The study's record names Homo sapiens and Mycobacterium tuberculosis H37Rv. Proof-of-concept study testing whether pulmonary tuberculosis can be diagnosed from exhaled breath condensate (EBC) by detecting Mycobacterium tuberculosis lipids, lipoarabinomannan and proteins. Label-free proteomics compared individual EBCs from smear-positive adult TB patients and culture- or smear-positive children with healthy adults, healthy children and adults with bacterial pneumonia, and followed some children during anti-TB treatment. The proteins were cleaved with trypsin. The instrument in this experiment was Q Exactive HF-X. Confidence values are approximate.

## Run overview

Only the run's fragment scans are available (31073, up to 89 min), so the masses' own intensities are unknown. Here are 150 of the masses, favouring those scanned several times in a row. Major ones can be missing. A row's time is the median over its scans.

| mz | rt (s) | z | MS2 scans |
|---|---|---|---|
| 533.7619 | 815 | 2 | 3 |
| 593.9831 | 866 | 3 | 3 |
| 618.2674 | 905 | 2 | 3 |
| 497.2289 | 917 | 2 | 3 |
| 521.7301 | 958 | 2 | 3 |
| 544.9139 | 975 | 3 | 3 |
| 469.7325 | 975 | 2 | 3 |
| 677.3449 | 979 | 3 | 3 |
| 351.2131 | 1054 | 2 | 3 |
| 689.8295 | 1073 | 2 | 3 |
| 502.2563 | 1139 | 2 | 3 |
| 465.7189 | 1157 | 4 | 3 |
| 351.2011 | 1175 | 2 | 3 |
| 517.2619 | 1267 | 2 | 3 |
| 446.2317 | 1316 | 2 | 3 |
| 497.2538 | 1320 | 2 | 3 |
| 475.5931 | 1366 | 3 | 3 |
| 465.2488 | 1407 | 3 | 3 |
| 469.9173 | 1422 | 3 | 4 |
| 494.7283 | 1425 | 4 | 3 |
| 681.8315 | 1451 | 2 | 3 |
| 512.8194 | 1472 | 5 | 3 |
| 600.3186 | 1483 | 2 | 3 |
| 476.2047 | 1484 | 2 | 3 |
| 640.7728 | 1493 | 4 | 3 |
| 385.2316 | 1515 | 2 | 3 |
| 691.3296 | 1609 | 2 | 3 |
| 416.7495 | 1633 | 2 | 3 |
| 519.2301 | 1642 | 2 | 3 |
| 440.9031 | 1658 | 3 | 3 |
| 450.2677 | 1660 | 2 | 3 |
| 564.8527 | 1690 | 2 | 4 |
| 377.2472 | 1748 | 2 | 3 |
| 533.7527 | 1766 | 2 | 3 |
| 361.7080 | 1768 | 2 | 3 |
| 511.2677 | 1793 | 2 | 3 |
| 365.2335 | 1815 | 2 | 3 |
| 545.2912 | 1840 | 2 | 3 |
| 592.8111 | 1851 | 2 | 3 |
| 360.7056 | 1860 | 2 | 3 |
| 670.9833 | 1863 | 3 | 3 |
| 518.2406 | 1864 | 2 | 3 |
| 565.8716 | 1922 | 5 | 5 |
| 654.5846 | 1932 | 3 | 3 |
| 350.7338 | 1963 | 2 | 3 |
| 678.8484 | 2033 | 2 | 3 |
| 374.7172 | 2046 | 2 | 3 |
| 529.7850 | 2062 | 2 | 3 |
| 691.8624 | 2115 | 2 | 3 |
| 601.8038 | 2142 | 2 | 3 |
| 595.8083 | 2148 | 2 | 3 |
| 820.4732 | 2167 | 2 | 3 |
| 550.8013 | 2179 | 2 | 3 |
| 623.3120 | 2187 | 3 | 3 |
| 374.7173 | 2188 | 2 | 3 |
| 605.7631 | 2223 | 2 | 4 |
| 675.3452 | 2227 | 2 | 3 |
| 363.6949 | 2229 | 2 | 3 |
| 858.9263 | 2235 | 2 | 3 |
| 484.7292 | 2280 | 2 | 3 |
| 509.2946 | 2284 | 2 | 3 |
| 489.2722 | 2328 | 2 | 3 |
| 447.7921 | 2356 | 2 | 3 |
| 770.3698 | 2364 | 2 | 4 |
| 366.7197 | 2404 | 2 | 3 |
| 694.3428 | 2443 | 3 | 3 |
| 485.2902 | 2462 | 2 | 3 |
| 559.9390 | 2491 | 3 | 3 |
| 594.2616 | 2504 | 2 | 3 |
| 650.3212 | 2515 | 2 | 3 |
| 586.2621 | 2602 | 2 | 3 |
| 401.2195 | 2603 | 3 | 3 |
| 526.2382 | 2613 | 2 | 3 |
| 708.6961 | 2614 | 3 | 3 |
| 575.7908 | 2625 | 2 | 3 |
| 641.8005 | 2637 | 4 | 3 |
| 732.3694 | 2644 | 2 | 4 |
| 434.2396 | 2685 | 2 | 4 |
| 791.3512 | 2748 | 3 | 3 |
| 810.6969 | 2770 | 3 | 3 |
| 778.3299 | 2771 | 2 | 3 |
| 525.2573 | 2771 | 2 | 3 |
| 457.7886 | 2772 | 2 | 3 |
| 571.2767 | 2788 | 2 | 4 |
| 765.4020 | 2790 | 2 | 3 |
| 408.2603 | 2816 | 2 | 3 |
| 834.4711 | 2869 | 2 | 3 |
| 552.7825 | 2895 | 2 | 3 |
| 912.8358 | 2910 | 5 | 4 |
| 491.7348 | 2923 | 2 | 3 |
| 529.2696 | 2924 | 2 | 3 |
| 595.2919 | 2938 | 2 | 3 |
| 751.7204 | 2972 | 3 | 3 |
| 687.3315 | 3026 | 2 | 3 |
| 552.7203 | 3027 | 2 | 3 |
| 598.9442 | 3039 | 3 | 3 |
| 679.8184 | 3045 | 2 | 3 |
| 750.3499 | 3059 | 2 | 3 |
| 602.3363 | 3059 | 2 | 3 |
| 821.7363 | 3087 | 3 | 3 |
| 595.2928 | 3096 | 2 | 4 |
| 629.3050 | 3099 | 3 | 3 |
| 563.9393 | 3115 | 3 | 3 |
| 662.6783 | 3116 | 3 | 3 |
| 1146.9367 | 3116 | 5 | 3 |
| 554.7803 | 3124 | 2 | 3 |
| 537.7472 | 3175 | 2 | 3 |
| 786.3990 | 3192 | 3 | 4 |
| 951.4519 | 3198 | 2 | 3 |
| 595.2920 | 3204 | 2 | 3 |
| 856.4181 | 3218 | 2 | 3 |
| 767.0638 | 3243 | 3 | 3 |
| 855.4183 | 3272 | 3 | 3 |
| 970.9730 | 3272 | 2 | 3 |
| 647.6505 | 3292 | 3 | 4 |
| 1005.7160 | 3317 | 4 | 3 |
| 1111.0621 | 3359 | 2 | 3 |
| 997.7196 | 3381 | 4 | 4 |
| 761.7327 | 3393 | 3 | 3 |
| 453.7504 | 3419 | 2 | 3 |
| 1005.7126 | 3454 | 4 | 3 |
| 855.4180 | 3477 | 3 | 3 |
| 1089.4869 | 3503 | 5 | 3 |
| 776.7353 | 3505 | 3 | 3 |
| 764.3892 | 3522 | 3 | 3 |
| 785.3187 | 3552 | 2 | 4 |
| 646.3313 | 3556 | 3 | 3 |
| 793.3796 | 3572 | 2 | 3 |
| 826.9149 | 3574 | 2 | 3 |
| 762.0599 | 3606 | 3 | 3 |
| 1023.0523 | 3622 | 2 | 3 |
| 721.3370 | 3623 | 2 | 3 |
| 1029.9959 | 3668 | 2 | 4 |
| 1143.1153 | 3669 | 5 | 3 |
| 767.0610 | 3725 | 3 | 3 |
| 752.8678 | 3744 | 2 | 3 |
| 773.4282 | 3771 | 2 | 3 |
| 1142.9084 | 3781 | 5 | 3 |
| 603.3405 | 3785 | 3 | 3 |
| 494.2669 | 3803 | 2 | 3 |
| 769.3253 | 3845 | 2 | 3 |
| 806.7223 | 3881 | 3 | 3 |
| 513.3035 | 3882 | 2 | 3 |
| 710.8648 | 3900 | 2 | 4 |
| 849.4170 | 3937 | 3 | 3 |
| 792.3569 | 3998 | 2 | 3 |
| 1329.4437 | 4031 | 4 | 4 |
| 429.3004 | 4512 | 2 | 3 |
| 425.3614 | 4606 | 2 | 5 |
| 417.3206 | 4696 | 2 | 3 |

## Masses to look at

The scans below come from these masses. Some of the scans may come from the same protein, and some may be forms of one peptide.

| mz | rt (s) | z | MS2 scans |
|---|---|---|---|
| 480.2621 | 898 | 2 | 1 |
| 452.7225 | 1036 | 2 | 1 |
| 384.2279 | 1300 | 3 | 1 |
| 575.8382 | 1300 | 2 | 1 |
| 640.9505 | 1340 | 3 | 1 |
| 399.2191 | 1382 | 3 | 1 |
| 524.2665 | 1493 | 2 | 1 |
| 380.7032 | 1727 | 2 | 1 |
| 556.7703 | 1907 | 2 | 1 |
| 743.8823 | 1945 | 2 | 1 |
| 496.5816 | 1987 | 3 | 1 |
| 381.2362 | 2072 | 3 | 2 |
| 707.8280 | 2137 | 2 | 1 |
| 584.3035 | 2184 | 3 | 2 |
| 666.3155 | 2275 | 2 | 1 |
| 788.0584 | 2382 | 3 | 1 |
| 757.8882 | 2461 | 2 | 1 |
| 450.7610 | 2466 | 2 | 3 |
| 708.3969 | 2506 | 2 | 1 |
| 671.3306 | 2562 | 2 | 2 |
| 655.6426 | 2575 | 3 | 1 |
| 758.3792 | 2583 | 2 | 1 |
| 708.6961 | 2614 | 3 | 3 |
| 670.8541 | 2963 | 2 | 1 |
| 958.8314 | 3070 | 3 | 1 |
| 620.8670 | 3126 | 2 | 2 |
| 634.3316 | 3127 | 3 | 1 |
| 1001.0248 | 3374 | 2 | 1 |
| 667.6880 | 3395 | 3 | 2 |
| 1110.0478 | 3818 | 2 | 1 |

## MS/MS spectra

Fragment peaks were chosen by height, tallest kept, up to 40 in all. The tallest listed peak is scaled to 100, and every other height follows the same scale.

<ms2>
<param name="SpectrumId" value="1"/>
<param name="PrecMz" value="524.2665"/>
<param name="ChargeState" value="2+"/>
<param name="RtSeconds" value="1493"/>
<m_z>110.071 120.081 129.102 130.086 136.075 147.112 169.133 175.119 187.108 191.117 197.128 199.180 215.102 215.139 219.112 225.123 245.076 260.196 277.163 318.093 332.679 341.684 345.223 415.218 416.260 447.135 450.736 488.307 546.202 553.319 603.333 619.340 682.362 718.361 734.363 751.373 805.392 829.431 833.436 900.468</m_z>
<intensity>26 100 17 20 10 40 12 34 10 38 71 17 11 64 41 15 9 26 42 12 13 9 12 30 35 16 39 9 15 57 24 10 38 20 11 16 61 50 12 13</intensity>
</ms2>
Fragment ions:
| m/z | ion |
|---|---|
| 175.119 | y1 +R |
| 345.223 | y3 +AV |
| 416.260 | y4 +A |
| 553.319 | y5 +H |
| 277.163 | y5^2+ |
| 682.362 | y6 +E |
| 341.684 | y6^2+ |
| 829.431 | y7 +F |
| 415.218 | y7^2+ |
| 900.468 | y8 +A |
| 450.736 | y8^2+ |
| 219.112 | b2 +FA |
| 332.679 | y6-H2O^2+ |
| 191.117 | a2 |
| 110.071 | immonium H |
| 120.081 | immonium F |
Suggested sequence: FAFEHAAVR [fairly confident]

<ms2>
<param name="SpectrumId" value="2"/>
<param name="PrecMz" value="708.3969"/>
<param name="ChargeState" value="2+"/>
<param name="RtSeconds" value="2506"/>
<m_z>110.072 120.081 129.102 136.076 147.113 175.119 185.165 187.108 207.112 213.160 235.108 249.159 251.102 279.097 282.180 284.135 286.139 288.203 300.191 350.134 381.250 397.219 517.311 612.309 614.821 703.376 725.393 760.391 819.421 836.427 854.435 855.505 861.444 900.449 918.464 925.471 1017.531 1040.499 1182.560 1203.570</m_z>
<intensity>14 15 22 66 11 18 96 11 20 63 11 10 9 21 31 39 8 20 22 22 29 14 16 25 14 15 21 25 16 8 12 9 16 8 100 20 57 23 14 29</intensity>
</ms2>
Fragment ions:
| m/z | ion |
|---|---|
| 175.119 | y1 +R |
| 517.311 | y5 |
| 703.376 | y7 +AD |
| 760.391 | y8 +G |
| 861.444 | y9 +T |
| 918.464 | y10 +G |
| 1017.531 | y11 +V |
| 213.160 | b2 +VL |
| 300.191 | b3 +S |
| 900.449 | y10-H2O |
| 282.180 | b3-H2O |
| 381.250 | b4-H2O |
| 185.165 | a2 |
| 187.108 | internal SV |
Suggested sequence: VLSVVGTGADLSAAR [confident]

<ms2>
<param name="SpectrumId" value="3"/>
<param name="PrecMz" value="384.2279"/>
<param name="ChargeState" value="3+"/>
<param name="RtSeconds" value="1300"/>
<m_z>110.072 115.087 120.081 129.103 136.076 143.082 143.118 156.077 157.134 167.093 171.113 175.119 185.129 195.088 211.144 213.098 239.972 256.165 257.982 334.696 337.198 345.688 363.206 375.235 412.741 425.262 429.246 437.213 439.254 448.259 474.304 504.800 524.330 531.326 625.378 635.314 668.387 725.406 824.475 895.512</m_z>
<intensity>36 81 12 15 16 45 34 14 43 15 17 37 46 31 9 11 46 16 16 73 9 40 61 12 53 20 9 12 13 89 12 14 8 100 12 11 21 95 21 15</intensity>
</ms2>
Fragment ions:
| m/z | ion |
|---|---|
| 175.119 | y1 +R |
| 375.235 | y3 +TV |
| 474.304 | y4 +V |
| 531.326 | y5 +G |
| 668.387 | y6 +H |
| 334.696 | y6^2+ |
| 725.406 | y7 +G |
| 363.206 | y7^2+ |
| 824.475 | y8 +V |
| 412.741 | y8^2+ |
| 895.512 | y9 +A |
| 448.259 | y9^2+ |
| 504.800 | y10^2+ +I |
| 143.082 | b2 +AA |
| 256.165 | b3 +I |
| 115.087 | a2 |
| 143.118 | internal AV-CO |
| 157.134 | internal AI-CO |
| 167.093 | internal GH-CO |
| 171.113 | internal AV |
| 185.129 | internal AI |
| 195.088 | internal GH |
| 110.072 | immonium H |
Suggested sequence: AAIAVGHGVTVR [confident]

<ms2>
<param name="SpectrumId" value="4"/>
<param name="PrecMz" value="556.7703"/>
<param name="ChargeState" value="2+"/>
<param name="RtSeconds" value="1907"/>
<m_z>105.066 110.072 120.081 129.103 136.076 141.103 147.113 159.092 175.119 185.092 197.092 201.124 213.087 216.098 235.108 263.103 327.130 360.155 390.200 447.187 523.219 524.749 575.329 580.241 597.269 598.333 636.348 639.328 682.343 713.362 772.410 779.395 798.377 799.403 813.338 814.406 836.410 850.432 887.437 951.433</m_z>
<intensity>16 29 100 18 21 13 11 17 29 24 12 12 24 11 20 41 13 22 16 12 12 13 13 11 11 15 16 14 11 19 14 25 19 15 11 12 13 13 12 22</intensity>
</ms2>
Fragment ions:
| m/z | ion |
|---|---|
| 147.113 | y1 +K |
| 682.343 | y6 |
| 779.395 | y7 +P |
| 390.200 | y7^2+ |
| 850.432 | y8 +A |
| 263.103 | b2 +FD |
| 129.103 | y1-H2O |
| 235.108 | a2 |
| 447.187 | internal DAPY |
| 120.081 | immonium F |
| 136.076 | immonium Y |
Suggested sequence: FDAPYADVSK [leaning]

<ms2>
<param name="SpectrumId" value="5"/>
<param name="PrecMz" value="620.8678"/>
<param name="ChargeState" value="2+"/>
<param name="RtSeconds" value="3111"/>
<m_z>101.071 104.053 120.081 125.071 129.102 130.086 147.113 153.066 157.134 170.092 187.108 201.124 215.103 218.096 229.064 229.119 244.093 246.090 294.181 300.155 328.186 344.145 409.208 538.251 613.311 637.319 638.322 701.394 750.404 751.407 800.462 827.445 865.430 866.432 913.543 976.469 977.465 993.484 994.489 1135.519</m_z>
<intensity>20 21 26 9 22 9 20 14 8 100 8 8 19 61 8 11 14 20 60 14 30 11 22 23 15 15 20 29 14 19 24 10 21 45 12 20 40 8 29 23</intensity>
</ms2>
Fragment ions:
| m/z | ion |
|---|---|
| 701.394 | y7 |
| 800.462 | y8 +V |
| 913.543 | y9 +L |
| 215.103 | b2 +DV |
| 328.186 | b3 +L |
| 187.108 | a2 |
Suggested sequence: DVLLVSAGTIPR [fairly confident]
Apparently also in the isolation window: NMQDLVEDFK/2 at m/z 619.79, with y1 147.113, b2 246.090, y2 294.181, y3 409.208, y4 538.251, y5 637.319, y6 750.404, y7 865.430, y8 993.484

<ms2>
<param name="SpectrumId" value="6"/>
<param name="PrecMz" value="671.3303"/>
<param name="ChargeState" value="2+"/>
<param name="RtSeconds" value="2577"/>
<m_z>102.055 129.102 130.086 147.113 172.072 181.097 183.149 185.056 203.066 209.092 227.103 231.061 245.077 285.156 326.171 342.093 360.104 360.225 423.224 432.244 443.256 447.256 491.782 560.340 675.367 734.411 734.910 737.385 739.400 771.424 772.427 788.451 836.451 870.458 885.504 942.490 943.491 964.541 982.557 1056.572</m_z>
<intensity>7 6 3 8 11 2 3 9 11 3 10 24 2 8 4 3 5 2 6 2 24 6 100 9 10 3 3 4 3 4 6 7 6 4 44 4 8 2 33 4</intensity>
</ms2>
Fragment ions:
| m/z | ion |
|---|---|
| 147.113 | y1 +K |
| 360.225 | y3 +NV |
| 447.256 | y4 +S |
| 560.340 | y5 +L |
| 675.367 | y6 +D |
| 788.451 | y7 +L |
| 885.504 | y8 +P |
| 443.256 | y8^2+ |
| 982.557 | y9 +P |
| 491.782 | y9^2+ |
| 231.061 | b2 +DD |
| 360.104 | b3 +E |
| 129.102 | y1-H2O |
| 130.086 | y1-NH3 |
| 771.424 | y7-NH3 |
| 964.541 | y9-H2O |
| 342.093 | b3-H2O |
| 203.066 | a2 |
| 209.092 | internal EP-H2O |
| 227.103 | internal EP |
| 245.077 | internal DE |
| 326.171 | internal PLD |
| 423.224 | internal PPLD |
| 102.055 | immonium E |
Suggested sequence: DDEPPLDLSNVK [confident]

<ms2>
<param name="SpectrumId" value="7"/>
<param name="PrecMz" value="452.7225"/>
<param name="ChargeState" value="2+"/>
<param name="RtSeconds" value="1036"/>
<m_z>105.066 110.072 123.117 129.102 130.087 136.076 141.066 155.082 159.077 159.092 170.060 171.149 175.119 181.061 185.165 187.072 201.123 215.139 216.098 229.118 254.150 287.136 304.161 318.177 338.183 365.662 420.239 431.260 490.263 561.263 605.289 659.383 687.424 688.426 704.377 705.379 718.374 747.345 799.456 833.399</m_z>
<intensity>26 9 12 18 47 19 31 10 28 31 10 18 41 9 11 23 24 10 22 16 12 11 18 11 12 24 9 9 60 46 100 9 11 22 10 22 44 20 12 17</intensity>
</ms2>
Fragment ions:
| m/z | ion |
|---|---|
| 175.119 | y1 +R |
| 304.161 | y2 +E |
| 490.263 | y4 +SV |
| 605.289 | y5 +D |
| 718.374 | y6 +I |
| 833.399 | y7 +D |
| 187.072 | b2 +AD |
| 287.136 | y2-NH3 |
| 159.077 | a2 |
Suggested sequence: ADIDSVER [confident]

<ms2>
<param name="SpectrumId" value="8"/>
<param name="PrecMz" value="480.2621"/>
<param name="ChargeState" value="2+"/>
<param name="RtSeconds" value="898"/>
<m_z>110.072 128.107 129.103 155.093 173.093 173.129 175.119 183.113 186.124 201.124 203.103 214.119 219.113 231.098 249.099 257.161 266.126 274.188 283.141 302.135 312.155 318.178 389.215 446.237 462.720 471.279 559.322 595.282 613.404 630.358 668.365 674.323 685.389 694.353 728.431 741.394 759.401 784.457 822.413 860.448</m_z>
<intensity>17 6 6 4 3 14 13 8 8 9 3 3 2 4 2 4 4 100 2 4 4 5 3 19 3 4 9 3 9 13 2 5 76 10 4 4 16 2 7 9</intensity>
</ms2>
Fragment ions:
| m/z | ion |
|---|---|
| 318.178 | y3 +GNK |
| 389.215 | y4 +A |
| 446.237 | y5 +G |
| 559.322 | y6 +I |
| 630.358 | y7 +A |
| 759.401 | y8 +E |
| 860.448 | y9 +T |
| 201.124 | b2 +VT |
| 129.103 | y1-H2O |
| 741.394 | y8-H2O |
| 183.113 | b2-H2O |
| 312.155 | b3-H2O |
| 173.129 | a2 |
| 302.135 | internal TEA |
Suggested sequence: VTEAIGAGNK [confident]

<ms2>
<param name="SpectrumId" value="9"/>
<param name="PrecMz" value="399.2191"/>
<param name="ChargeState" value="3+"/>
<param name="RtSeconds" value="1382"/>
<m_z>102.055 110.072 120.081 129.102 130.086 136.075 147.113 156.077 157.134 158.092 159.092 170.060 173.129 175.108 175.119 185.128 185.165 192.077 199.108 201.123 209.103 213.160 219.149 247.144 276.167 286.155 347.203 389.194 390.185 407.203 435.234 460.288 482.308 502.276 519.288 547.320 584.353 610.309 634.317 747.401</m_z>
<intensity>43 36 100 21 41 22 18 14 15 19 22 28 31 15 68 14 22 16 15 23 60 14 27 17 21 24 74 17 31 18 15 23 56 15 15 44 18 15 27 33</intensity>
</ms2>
Fragment ions:
| m/z | ion |
|---|---|
| 147.113 | y1 +K |
| 519.288 | y4 +TDR |
| 634.317 | y5 +D |
| 747.401 | y6 +I |
| 129.102 | y1-H2O |
| 130.086 | y1-NH3 |
| 175.108 | a2 |
| 120.081 | immonium F |
Suggested sequence: TTFVIDTDRK [fairly confident]

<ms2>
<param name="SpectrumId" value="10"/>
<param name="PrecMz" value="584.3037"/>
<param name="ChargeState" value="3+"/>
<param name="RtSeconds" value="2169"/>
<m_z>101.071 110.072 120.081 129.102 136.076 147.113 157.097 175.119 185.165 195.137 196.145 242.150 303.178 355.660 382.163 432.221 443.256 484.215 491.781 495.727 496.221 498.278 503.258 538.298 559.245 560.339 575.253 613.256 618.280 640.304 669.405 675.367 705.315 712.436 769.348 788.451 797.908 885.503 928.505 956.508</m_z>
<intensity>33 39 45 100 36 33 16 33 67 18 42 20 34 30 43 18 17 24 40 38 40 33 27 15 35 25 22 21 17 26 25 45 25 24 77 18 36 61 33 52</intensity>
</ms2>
Compared with scan 6, the neutral mass is about 409.24 Da heavier. The peaks in common include that scan's y1, y5, y6, y7, y8, y8^2+ and y9^2+. Shifted by that mass: that scan's b2 to 640.304 (b6 here), b3 to 769.348 (b7 here).
Fragment ions:
| m/z | ion |
|---|---|
| 147.113 | y1 +K |
| 560.339 | y5 |
| 675.367 | y6 +D |
| 788.451 | y7 +L |
| 885.503 | y8 +P |
| 443.256 | y8^2+ |
| 491.781 | y9^2+ +P |
| 797.908 | y14^2+ |
| 157.097 | b2 +GV |
| 640.304 | b6 |
| 769.348 | b7 +E |
| 129.102 | a2 |
| 484.215 | internal PRDD |
| 613.256 | internal PRDDE |
Suggested sequence: GVPRDDEPPLDLSNVK [confident]

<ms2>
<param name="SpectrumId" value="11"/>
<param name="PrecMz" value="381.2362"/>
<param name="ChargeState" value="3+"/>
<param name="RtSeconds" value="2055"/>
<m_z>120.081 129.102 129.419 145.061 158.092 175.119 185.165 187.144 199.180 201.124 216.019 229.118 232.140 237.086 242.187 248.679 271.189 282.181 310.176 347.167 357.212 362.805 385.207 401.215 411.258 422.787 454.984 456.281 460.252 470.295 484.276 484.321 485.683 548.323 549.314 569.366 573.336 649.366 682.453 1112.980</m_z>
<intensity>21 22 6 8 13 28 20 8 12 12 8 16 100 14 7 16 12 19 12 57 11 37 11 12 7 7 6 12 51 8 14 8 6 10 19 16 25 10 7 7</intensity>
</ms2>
Fragment ions:
| m/z | ion |
|---|---|
| 175.119 | y1 +R |
| 232.140 | y2 +G |
| 347.167 | y3 +D |
| 460.252 | y4 +I |
| 573.336 | y5 +I |
| 242.187 | b2 +IK |
| 357.212 | b3 +D |
| 470.295 | b4 +L |
| 569.366 | b5 +V |
| 682.453 | b6 +I |
| 158.092 | y1-NH3 |
| 201.124 | internal DL-CO |
| 229.118 | internal DL |
| 456.281 | internal KDLV |
Suggested sequence: IKDLVIIDGR [confident]

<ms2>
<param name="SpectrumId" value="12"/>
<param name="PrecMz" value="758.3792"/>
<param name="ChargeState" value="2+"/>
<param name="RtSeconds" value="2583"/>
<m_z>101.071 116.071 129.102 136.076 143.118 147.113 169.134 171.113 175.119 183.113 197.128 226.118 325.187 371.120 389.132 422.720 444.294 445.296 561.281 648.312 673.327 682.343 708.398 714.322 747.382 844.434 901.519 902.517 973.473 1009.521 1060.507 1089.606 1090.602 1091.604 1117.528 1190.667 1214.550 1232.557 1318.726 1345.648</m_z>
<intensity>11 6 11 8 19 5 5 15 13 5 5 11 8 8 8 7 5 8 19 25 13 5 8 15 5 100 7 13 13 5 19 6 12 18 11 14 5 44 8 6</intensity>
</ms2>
Fragment ions:
| m/z | ion |
|---|---|
| 175.119 | y1 +R |
| 561.281 | y5 |
| 648.312 | y6 +S |
| 747.382 | y7 +V |
| 844.434 | y8 +P |
| 422.720 | y8^2+ |
| 973.473 | y9 +E |
| 1060.507 | y10 +S |
| 1117.528 | y11 +G |
| 1232.557 | y12 +N[+0.9840] |
| 1345.648 | y13 +L |
| 673.327 | y13^2+ |
| 171.113 | b2 +GI |
| 1214.550 | y12-H2O |
| 143.118 | a2 |
| 169.134 | internal PV-CO |
| 197.128 | internal PV |
| 389.132 | internal N[+0.9840]GSE |
Suggested sequence: GILN[+0.9840]GSEPVSPASMR [confident]

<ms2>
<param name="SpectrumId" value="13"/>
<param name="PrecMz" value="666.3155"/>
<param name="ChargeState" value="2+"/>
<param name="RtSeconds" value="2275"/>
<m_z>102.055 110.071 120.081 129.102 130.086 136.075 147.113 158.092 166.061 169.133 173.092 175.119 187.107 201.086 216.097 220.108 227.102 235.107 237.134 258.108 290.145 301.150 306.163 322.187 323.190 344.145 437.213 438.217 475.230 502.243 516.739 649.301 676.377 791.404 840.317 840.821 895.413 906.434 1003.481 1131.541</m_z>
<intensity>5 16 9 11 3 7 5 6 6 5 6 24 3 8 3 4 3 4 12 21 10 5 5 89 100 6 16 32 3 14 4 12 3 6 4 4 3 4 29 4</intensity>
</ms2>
Fragment ions:
| m/z | ion |
|---|---|
| 175.119 | y1 +R |
| 676.377 | y5 |
| 791.404 | y6 +D |
| 906.434 | y7 +D |
| 1003.481 | y8 +P |
| 502.243 | y8^2+ |
| 1131.541 | y10 +GA |
| 201.086 | b2 +AE |
| 258.108 | b3 +G |
| 158.092 | y1-NH3 |
| 475.230 | y3-NH3 |
| 173.092 | a2 |
| 102.055 | immonium E |
Suggested sequence: AEGAPDDALW[+31.9898]VR [fairly confident]

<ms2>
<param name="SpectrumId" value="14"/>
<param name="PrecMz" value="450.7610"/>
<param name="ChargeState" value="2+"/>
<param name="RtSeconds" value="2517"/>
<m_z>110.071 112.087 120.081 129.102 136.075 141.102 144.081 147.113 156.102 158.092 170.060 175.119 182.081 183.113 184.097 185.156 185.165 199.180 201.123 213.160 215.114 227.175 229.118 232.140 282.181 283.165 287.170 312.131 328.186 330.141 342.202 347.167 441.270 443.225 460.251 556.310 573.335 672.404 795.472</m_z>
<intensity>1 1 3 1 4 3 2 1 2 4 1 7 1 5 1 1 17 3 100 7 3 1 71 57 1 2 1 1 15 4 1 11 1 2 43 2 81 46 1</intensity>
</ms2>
Against scan 11, the neutral mass is about 241.18 Da lighter. Shared peaks include that scan's y1, y2, y3, y4 and y5. Shifted by that mass: that scan's b4 to 229.118 (b2 here), b5 to 328.186 (b3 here), b6 to 441.270 (b4 here).
Fragment ions:
| m/z | ion |
|---|---|
| 175.119 | y1 +R |
| 232.140 | y2 +G |
| 347.167 | y3 +D |
| 460.251 | y4 +I |
| 573.335 | y5 +I |
| 287.170 | y5^2+ |
| 672.404 | y6 +V |
| 229.118 | b2 +DL |
| 328.186 | b3 +V |
| 441.270 | b4 +I |
| 158.092 | y1-NH3 |
| 215.114 | y2-NH3 |
| 330.141 | y3-NH3 |
| 443.225 | y4-NH3 |
| 556.310 | y5-NH3 |
| 201.123 | a2 |
| 185.165 | internal LV-CO |
| 199.180 | internal II-CO |
| 213.160 | internal LV |
| 227.175 | internal II |
| 342.202 | internal IID |
| 112.087 | immonium R-NH3 |
Suggested sequence: DLVIIDGR [confident]

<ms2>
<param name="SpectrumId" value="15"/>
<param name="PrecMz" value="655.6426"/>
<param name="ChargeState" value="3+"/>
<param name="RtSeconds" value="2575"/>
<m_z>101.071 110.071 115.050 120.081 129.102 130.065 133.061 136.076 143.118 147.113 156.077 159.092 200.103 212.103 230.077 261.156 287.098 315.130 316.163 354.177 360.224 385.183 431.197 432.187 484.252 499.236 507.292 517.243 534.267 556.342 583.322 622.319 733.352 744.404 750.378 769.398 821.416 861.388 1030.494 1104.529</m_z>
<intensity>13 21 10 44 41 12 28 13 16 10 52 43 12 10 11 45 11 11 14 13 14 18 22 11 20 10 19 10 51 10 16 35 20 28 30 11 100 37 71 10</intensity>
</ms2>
Fragment ions:
| m/z | ion |
|---|---|
| 156.077 | y1 +H |
| 432.187 | y3 +FE |
| 861.388 | y7 |
| 431.197 | y7^2+ |
| 1104.529 | b12 |
| 354.177 | internal AAPN |
| 110.071 | immonium H |
| 120.081 | immonium F |
Suggested sequence: KPGETGGTFSAAPNFAFEH [tentative]

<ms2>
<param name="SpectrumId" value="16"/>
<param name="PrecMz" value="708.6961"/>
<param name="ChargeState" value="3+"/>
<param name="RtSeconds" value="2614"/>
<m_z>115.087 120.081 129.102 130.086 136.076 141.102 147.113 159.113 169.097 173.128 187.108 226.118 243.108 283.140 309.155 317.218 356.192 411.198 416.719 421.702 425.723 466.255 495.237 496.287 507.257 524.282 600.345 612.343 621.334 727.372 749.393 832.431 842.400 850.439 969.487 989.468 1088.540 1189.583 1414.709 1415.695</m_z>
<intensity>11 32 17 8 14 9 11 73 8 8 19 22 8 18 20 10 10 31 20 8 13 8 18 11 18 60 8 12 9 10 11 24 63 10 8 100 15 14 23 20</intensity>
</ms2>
Fragment ions:
| m/z | ion |
|---|---|
| 147.113 | y1 +K |
| 317.218 | y3 +GL |
| 159.113 | y3^2+ |
| 612.343 | y6 +SHA |
| 727.372 | y7 +D |
| 842.400 | y8 +D |
| 421.702 | y8^2+ |
| 989.468 | y9 +F |
| 495.237 | y9^2+ |
| 1088.540 | y10 +V |
| 1189.583 | y11 +T |
| 1414.709 | y13 +PQ |
| 969.487 | y18^2+ |
| 187.108 | b2 +SV |
| 129.102 | y1-H2O |
| 130.086 | y1-NH3 |
| 169.097 | b2-H2O |
| 226.118 | internal PQ |
| 243.108 | internal NQ |
| 283.140 | internal PAN |
| 356.192 | internal NQL |
| 411.198 | internal PANQ |
| 524.282 | internal PANQL |
| 621.334 | internal PANQLP |
| 120.081 | immonium F |
Suggested sequence: SVPANQLPQTVFDDSHAGLK [confident]

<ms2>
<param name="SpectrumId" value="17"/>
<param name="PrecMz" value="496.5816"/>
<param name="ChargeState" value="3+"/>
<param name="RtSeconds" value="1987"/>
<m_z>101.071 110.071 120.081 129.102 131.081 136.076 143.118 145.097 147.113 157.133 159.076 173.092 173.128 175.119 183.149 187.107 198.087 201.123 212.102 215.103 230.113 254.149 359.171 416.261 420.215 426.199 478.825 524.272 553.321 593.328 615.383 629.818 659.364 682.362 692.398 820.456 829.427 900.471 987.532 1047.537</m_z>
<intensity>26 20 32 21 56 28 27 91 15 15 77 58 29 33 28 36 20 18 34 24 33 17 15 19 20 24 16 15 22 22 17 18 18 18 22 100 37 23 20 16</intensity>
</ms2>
Against scan 1, this peptide measures about 440.20 Da heavier. Shared peaks include that scan's y1, y4, y5, y6, y7 and y8.
Fragment ions:
| m/z | ion |
|---|---|
| 175.119 | y1 +R |
| 416.261 | y4 +AAV |
| 553.321 | y5 +H |
| 682.362 | y6 +E |
| 829.427 | y7 +F |
| 900.471 | y8 +A |
| 1047.537 | y9 +F |
| 524.272 | y9^2+ |
| 629.818 | y11^2+ +PN |
| 420.215 | y11^3+ |
| 159.076 | b2 +SA |
| 230.113 | b3 +A |
| 212.102 | b3-H2O |
| 131.081 | a2 |
| 359.171 | internal PNF |
| 110.071 | immonium H |
| 120.081 | immonium F |
Suggested sequence: SAAPNFAFEHAAVR [fairly confident]

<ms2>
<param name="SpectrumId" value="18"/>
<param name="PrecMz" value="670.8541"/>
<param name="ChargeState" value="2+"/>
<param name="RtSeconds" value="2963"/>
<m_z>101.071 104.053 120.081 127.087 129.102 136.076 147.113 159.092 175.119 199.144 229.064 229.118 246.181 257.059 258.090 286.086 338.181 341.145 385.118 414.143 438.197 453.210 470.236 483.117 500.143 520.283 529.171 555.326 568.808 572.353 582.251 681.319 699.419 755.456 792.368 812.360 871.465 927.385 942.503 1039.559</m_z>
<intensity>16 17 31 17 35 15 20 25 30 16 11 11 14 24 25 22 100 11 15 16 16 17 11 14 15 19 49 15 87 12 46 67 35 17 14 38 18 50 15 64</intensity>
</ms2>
Fragment ions:
| m/z | ion |
|---|---|
| 147.113 | y1 +K |
| 246.181 | y2 +V |
| 699.419 | y6 |
| 871.465 | y8 +GD |
| 942.503 | y9 +A |
| 1039.559 | y10 +P |
| 520.283 | y10^2+ |
| 568.808 | y11^2+ +P |
| 470.236 | b5 |
| 129.102 | y1-H2O |
| 792.368 | b9-H2O |
| 341.145 | internal PAGD |
| 438.197 | internal PPAGD |
| 120.081 | immonium F |
| 159.092 | immonium W |
Suggested sequence: FGPPAGDPAWVVK [confident]

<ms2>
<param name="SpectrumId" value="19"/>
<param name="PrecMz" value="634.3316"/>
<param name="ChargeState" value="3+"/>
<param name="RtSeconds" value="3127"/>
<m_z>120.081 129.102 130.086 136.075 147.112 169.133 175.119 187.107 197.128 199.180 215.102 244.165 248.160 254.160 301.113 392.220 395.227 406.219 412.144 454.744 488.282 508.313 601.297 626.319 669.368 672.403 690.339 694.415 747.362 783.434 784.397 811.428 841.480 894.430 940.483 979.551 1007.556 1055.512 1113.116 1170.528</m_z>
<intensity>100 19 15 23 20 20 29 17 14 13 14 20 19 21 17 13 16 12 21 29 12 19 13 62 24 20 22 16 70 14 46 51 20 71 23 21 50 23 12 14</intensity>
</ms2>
Fragment ions:
| m/z | ion |
|---|---|
| 175.119 | y1 +R |
| 488.282 | y4 +ELA |
| 690.339 | y6 +SD |
| 747.362 | y7 +G |
| 894.430 | y8 +F |
| 601.297 | b5 |
| 811.428 | b7 +PI |
| 406.219 | b7^2+ |
| 454.744 | b8^2+ +P |
| 1007.556 | b9 +V |
| 783.434 | a7 |
| 979.551 | a9 |
| 169.133 | internal PV-CO |
| 197.128 | internal PV |
| 254.160 | internal RP |
| 120.081 | immonium F |
Suggested sequence: TDDLRPIPVFGSDELAR [confident]
Apparently also in the isolation window: QDGQFSVLFTK/2 at m/z 635.33, with y1 147.112, y2 248.160, b3 301.113, y3 395.227, y4 508.313, y6 694.415, y7 841.480

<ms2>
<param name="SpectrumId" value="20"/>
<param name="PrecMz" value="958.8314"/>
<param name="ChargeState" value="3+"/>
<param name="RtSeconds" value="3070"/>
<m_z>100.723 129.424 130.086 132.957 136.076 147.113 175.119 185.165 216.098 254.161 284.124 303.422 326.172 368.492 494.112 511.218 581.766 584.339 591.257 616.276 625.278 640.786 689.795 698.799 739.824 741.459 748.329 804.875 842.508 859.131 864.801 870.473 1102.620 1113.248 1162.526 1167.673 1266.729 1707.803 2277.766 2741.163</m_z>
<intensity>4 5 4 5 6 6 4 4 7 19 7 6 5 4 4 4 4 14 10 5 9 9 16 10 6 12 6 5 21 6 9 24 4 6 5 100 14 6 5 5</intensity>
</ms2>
Fragment ions:
| m/z | ion |
|---|---|
| 175.119 | y1 +R |
| 741.459 | y7 |
| 842.508 | y8 +T |
| 1167.673 | y11 +PID |
| 584.339 | y11^2+ |
| 1266.729 | y12 +V |
| 216.098 | b2 +TN |
| 1162.526 | b11 |
| 581.766 | b11^2+ |
| 625.278 | b12^2+ +S |
| 698.799 | b13^2+ +M[+15.9949] |
| 748.329 | b14^2+ +V |
| 804.875 | b15^2+ +L |
| 1707.803 | b16 +V |
| 616.276 | b12-H2O^2+ |
| 689.795 | b13-H2O^2+ |
| 739.824 | b14-NH3^2+ |
| 284.124 | internal PDA |
| 326.172 | internal PID |
Suggested sequence: TNPDAAAHQQQSM[+15.9949]VLVPIDTPGVTIVR [fairly confident]

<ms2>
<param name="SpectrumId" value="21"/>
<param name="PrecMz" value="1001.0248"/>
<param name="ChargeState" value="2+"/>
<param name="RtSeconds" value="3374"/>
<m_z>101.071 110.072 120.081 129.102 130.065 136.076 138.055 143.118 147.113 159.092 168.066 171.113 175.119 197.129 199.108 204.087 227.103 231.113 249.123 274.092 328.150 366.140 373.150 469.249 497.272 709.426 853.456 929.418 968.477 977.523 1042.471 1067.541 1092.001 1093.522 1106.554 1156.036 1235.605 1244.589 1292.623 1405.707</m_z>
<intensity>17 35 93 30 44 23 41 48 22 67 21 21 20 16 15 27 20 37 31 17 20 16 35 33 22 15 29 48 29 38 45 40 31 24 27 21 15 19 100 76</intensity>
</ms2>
Fragment ions:
| m/z | ion |
|---|---|
| 175.119 | y1 +R |
| 977.523 | y10 |
| 1106.554 | y11 +E |
| 1235.605 | y12 +E |
| 1292.623 | y13 +G |
| 1405.707 | y14 +L |
| 197.129 | b2 +VP |
| 709.426 | b7 |
| 497.272 | internal PATNL |
| 101.071 | immonium Q |
| 120.081 | immonium F |
Suggested sequence: VPATNLLGEEGSGFAIAQAR [fairly confident]

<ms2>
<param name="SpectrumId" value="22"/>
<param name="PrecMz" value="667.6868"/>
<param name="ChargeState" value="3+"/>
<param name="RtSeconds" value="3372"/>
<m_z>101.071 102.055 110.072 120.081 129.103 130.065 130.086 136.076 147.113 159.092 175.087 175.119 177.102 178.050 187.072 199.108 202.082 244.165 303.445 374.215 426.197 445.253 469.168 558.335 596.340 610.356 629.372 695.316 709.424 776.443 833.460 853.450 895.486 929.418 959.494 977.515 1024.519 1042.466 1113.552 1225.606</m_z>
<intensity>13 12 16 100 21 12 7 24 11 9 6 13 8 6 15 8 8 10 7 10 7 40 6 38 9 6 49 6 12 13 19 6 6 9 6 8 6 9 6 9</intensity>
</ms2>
Same neutral mass as scan 21, in a different charge state and at about the same time. The peaks in common include that scan's b7, y1 and y10.
Fragment ions:
| m/z | ion |
|---|---|
| 175.119 | y1 +R |
| 374.215 | y3 +QA |
| 445.253 | y4 +A |
| 558.335 | y5 +I |
| 629.372 | y6 +A |
| 776.443 | y7 +F |
| 833.460 | y8 +G |
| 977.515 | y10 +GS |
| 596.340 | b6 |
| 709.424 | b7 +L |
| 895.486 | b9 +GE |
| 1225.606 | b13 |
| 187.072 | internal GE |
| 202.082 | internal GSG |
| 610.356 | internal PATNLL |
| 101.071 | immonium Q |
| 102.055 | immonium E |
| 120.081 | immonium F |
Suggested sequence: VPATNLLGEEGSGFAIAQAR [confident]

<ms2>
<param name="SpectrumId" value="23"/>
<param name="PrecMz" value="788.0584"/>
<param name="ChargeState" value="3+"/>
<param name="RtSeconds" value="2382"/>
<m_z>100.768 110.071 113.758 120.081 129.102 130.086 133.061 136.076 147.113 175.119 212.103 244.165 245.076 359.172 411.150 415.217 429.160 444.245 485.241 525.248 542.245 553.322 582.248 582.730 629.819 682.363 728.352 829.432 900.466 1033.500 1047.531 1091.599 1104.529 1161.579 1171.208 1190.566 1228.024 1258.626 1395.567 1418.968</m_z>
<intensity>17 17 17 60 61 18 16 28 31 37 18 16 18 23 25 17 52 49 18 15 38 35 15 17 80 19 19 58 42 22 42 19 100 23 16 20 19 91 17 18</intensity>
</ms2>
Against scan 17, this peptide measures about 874.43 Da heavier. Shared peaks include scan 17's y1, y5, y6, y7, y8, y9 and y11^2+. Shifted by that mass: scan 17's b2 to 1033.500 (b11 here), b3 to 1104.529 (b12 here).
Fragment ions:
| m/z | ion |
|---|---|
| 175.119 | y1 +R |
| 553.322 | y5 |
| 682.363 | y6 +E |
| 829.432 | y7 +F |
| 415.217 | y7^2+ |
| 900.466 | y8 +A |
| 1047.531 | y9 +F |
| 1161.579 | y10 +N |
| 1258.626 | y11 +P |
| 629.819 | y11^2+ |
| 728.352 | b8 |
| 1033.500 | b11 +FSA |
| 1104.529 | b12 +A |
| 212.103 | internal PN |
| 359.172 | internal PNF |
| 110.071 | immonium H |
| 120.081 | immonium F |
Suggested sequence: KPGETGGTFSAAPNFAFEHAAVR [fairly confident]

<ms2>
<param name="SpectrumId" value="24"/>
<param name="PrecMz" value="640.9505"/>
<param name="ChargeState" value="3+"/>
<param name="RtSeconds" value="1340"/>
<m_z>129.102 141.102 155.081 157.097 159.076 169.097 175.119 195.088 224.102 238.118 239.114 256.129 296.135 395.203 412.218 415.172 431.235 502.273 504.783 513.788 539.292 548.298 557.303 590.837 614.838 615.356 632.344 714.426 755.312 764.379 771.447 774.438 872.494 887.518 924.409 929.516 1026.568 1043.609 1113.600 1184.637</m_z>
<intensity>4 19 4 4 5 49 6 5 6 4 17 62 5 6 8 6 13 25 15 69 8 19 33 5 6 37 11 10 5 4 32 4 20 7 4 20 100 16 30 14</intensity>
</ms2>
Fragment ions:
| m/z | ion |
|---|---|
| 764.379 | y7 |
| 924.409 | y8 +C[+57.0215] |
| 415.172 | b3 +NHY |
| 755.312 | b6 +PQD |
| 129.102 | y1-H2O |
Suggested sequence: NHYPQDLEC[+57.0215]TAQESTK [fairly confident]

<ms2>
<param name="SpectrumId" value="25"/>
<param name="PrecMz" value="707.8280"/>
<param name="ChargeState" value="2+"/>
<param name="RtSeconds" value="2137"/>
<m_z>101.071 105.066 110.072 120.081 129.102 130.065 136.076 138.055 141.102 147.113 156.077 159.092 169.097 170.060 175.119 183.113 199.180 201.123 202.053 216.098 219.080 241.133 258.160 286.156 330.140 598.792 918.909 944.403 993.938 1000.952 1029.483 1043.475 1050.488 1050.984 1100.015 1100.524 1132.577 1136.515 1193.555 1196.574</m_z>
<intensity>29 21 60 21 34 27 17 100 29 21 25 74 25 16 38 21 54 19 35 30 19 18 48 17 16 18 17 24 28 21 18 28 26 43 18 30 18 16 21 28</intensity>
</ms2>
Fragment ions:
| m/z | ion |
|---|---|
| 147.113 | y1 +K |
| 1196.574 | y10 |
| 598.792 | y10^2+ |
| 219.080 | b2 +AM[+15.9949] |
| 129.102 | y1-H2O |
| 201.123 | y2-NH3 |
| 1132.577 | y10-CH4SO |
| 136.076 | immonium Y |
| 159.092 | immonium W |
Suggested sequence: AM[+15.9949]PAYNWM[+15.9949]TVAK [tentative]

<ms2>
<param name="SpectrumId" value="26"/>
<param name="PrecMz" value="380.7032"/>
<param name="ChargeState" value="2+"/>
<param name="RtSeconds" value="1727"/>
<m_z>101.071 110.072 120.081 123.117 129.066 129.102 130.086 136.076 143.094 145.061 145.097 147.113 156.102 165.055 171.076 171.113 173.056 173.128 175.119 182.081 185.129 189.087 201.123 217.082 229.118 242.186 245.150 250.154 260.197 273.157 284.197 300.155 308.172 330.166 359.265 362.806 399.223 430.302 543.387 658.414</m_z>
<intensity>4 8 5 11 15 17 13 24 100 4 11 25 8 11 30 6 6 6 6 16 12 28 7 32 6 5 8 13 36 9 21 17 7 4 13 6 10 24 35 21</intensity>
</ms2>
Fragment ions: none
Suggested sequence: no reliable match

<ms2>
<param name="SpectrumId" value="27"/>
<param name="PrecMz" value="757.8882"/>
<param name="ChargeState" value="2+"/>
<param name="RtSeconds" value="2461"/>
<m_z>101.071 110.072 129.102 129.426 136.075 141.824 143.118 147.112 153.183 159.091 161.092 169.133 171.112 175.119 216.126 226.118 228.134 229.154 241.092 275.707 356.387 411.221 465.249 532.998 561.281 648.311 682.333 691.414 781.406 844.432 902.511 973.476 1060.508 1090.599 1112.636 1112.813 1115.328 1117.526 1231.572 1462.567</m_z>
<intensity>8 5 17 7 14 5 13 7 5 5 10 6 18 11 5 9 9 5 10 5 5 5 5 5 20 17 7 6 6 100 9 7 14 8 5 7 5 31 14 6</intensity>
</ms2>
Against scan 12, this peptide measures about 0.98 Da lighter. Shared peaks include that scan's b2, y1, y5, y6, y8, y9, y10 and y11. Shifted by that mass: scan 12's y12 to 1231.572.
Fragment ions:
| m/z | ion |
|---|---|
| 175.119 | y1 +R |
| 561.281 | y5 |
| 648.311 | y6 +S |
| 844.432 | y8 +PV |
| 973.476 | y9 +E |
| 1060.508 | y10 +S |
| 1117.526 | y11 +G |
| 1231.572 | y12 +N |
| 171.112 | b2 +GI |
| 143.118 | a2 |
| 228.134 | internal LN |
Suggested sequence: GILNGSEPVSPASMR [confident]

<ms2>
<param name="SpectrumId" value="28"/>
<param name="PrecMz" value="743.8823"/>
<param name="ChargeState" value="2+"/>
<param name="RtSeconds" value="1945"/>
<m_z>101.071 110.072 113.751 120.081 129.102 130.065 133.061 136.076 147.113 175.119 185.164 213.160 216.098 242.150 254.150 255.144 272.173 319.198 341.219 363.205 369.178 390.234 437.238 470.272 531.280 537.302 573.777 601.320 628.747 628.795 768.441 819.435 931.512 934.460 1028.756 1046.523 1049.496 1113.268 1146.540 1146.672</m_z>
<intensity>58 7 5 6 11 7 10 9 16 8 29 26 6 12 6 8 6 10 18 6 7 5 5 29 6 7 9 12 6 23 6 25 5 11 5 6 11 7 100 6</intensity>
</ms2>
Fragment ions:
| m/z | ion |
|---|---|
| 147.113 | y1 +K |
| 319.198 | y3 +TA |
| 390.234 | y4 +A |
| 537.302 | y5 +F |
| 819.435 | y8 +GPQ |
| 934.460 | y9 +D |
| 1049.496 | y10 +D |
| 1146.540 | y11 +P |
| 573.777 | y11^2+ |
| 213.160 | b2 +VL |
| 341.219 | b3 +Q |
| 129.102 | y1-H2O |
| 628.795 | y12-H2O^2+ |
| 185.164 | a2 |
| 242.150 | internal LQ |
| 101.071 | immonium Q |
| 120.081 | immonium F |
Suggested sequence: VLQPDDGPQFATAK [confident]

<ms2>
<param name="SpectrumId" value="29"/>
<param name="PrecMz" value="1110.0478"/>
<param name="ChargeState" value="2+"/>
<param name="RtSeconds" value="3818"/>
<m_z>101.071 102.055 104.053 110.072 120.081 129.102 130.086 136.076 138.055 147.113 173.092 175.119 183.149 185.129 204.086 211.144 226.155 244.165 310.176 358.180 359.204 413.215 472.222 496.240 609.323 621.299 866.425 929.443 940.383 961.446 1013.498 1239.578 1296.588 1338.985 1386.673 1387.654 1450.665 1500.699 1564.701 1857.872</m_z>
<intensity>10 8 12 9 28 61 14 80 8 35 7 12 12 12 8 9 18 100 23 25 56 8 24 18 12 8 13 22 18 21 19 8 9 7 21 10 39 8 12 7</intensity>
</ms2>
Fragment ions:
| m/z | ion |
|---|---|
| 175.119 | y1 +R |
| 359.204 | y3 +PS |
| 621.299 | y5 +FD |
| 940.383 | y8 +GM[+15.9949]D |
| 1239.578 | y11 +SIV |
| 1296.588 | y12 +G |
| 1450.665 | y14 +PG |
| 1564.701 | y15 +N |
| 961.446 | y18^2+ +PIM[+15.9949] |
| 185.129 | b2 +AL |
| 1386.673 | y14-CH4SO |
| 1500.699 | y15-CH4SO |
| 1857.872 | y18-CH4SO |
| 929.443 | y18-CH4SO^2+ |
| 358.180 | internal PIM[+15.9949] |
| 472.222 | internal PIM[+15.9949]N |
| 104.053 | immonium M |
| 120.081 | immonium F |
Suggested sequence: ALLPIM[+15.9949]NPGGSIVGM[+15.9949]DFDPSR [confident]

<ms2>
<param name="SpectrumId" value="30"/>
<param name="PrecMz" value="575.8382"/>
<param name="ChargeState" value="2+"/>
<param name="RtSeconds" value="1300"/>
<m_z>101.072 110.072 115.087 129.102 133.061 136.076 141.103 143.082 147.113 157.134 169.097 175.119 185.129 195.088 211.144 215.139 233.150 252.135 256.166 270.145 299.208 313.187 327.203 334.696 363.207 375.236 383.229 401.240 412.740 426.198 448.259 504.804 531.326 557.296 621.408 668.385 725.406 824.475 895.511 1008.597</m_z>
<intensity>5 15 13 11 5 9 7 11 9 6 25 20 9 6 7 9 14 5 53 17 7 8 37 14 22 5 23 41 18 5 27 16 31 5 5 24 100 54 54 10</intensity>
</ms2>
Same neutral mass as scan 3, in a different charge state and at about the same time. Recurring here: scan 3's y6^2+, y7, y7^2+, y8, y8^2+, y9, y9^2+ and y10^2+.
Fragment ions:
| m/z | ion |
|---|---|
| 175.119 | y1 +R |
| 375.236 | y3 +TV |
| 531.326 | y5 +GV |
| 668.385 | y6 +H |
| 334.696 | y6^2+ |
| 725.406 | y7 +G |
| 363.207 | y7^2+ |
| 824.475 | y8 +V |
| 412.740 | y8^2+ |
| 895.511 | y9 +A |
| 448.259 | y9^2+ |
| 1008.597 | y10 +I |
| 504.804 | y10^2+ |
| 143.082 | b2 +AA |
| 256.166 | b3 +I |
| 327.203 | b4 +A |
| 115.087 | a2 |
| 299.208 | a4 |
| 157.134 | internal AI-CO |
| 185.129 | internal AI |
| 195.088 | internal GH |
| 110.072 | immonium H |
Suggested sequence: AAIAVGHGVTVR [confident]

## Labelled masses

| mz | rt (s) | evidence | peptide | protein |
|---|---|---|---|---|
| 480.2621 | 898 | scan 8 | VTEAIGAGNK | inhA |
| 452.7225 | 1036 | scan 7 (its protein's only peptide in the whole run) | ADIDSVER | Conserved protein (P72040) (rests on one peptide) |
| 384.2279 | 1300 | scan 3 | AAIAVGHGVTVR | fadD32 |
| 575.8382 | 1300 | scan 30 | AAIAVGHGVTVR | fadD32 |
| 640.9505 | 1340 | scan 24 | NHYPQDLEC[+57.0215]TAQESTK | fadD32 |
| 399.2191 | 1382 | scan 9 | TTFVIDTDRK | bcpB |
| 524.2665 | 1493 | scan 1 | FAFEHAAVR | fadD32 |
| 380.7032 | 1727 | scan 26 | unassigned | - |
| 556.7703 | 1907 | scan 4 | FDAPYADVSK (uncertain) | inhA, if the peptide is right |
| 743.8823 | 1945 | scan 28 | VLQPDDGPQFATAK | Possible oxidoreductase (O53608) |
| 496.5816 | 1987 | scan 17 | SAAPNFAFEHAAVR | fadD32 |
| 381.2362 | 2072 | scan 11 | IKDLVIIDGR | fadD32 |
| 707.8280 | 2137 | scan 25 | AM[+15.9949]PAYNWM[+15.9949]TVAK (uncertain) | inhA, if the peptide is right |
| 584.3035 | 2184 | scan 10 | GVPRDDEPPLDLSNVK | fadD32 |
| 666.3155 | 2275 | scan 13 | AEGAPDDALW[+31.9898]VR | fadD32 |
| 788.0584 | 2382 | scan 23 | KPGETGGTFSAAPNFAFEHAAVR | fadD32 |
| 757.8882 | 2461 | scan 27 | GILNGSEPVSPASMR | fadD32 |
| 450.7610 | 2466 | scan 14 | DLVIIDGR | fadD32 |
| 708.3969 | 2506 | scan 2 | VLSVVGTGADLSAAR | purD |
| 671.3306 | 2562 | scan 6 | DDEPPLDLSNVK | fadD32 |
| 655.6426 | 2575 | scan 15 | KPGETGGTFSAAPNFAFEH (uncertain) | fadD32, if the peptide is right |
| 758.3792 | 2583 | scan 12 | GILN[+0.9840]GSEPVSPASMR | fadD32 |
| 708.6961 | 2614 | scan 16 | SVPANQLPQTVFDDSHAGLK | fadD32 |
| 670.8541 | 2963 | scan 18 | FGPPAGDPAWVVK | purD |
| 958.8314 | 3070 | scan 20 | TNPDAAAHQQQSM[+15.9949]VLVPIDTPGVTIVR | fadE2 |
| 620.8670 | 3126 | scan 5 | DVLLVSAGTIPR | fadD32 |
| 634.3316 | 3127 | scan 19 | TDDLRPIPVFGSDELAR | mprB |
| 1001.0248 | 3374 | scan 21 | VPATNLLGEEGSGFAIAQAR | fadE2 |
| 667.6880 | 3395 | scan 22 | VPATNLLGEEGSGFAIAQAR | fadE2 |
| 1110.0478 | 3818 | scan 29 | ALLPIM[+15.9949]NPGGSIVGM[+15.9949]DFDPSR | inhA |

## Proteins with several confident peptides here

- Scans 1, 3, 5, 6, 10, 11, 12, 13, 14, 16, 17, 23, 24, 27 and 30: 13 peptides of Long-chain-fatty-acid--AMP ligase FadD32 (fadD32, O53580, Mycobacterium tuberculosis). These scans cover residues 277-330, 462-473, 491-516, 527-546 and 580-603 of its 637 residues. Scan 15 may belong here too.
- Scans 2 and 18: 2 peptides of Phosphoribosylamine--glycine ligase (purD, P9WHM9, Mycobacterium tuberculosis). These scans cover residues 136-148 and 376-390 of its 422 residues.
- Scans 8 and 29: 2 peptides of Enoyl-[acyl-carrier-protein] reductase [NADH] (inhA, P9WGR1, Mycobacterium tuberculosis). These scans cover residues 78-87 and 133-153 of its 269 residues. Scans 4 and 25 may belong here too.
- Scans 20, 21 and 22: 2 peptides of Probable acyl-CoA dehydrogenase FadE2 (fadE2, P96831, Mycobacterium tuberculosis). These scans cover residues 185-211 and 234-253 of its 407 residues.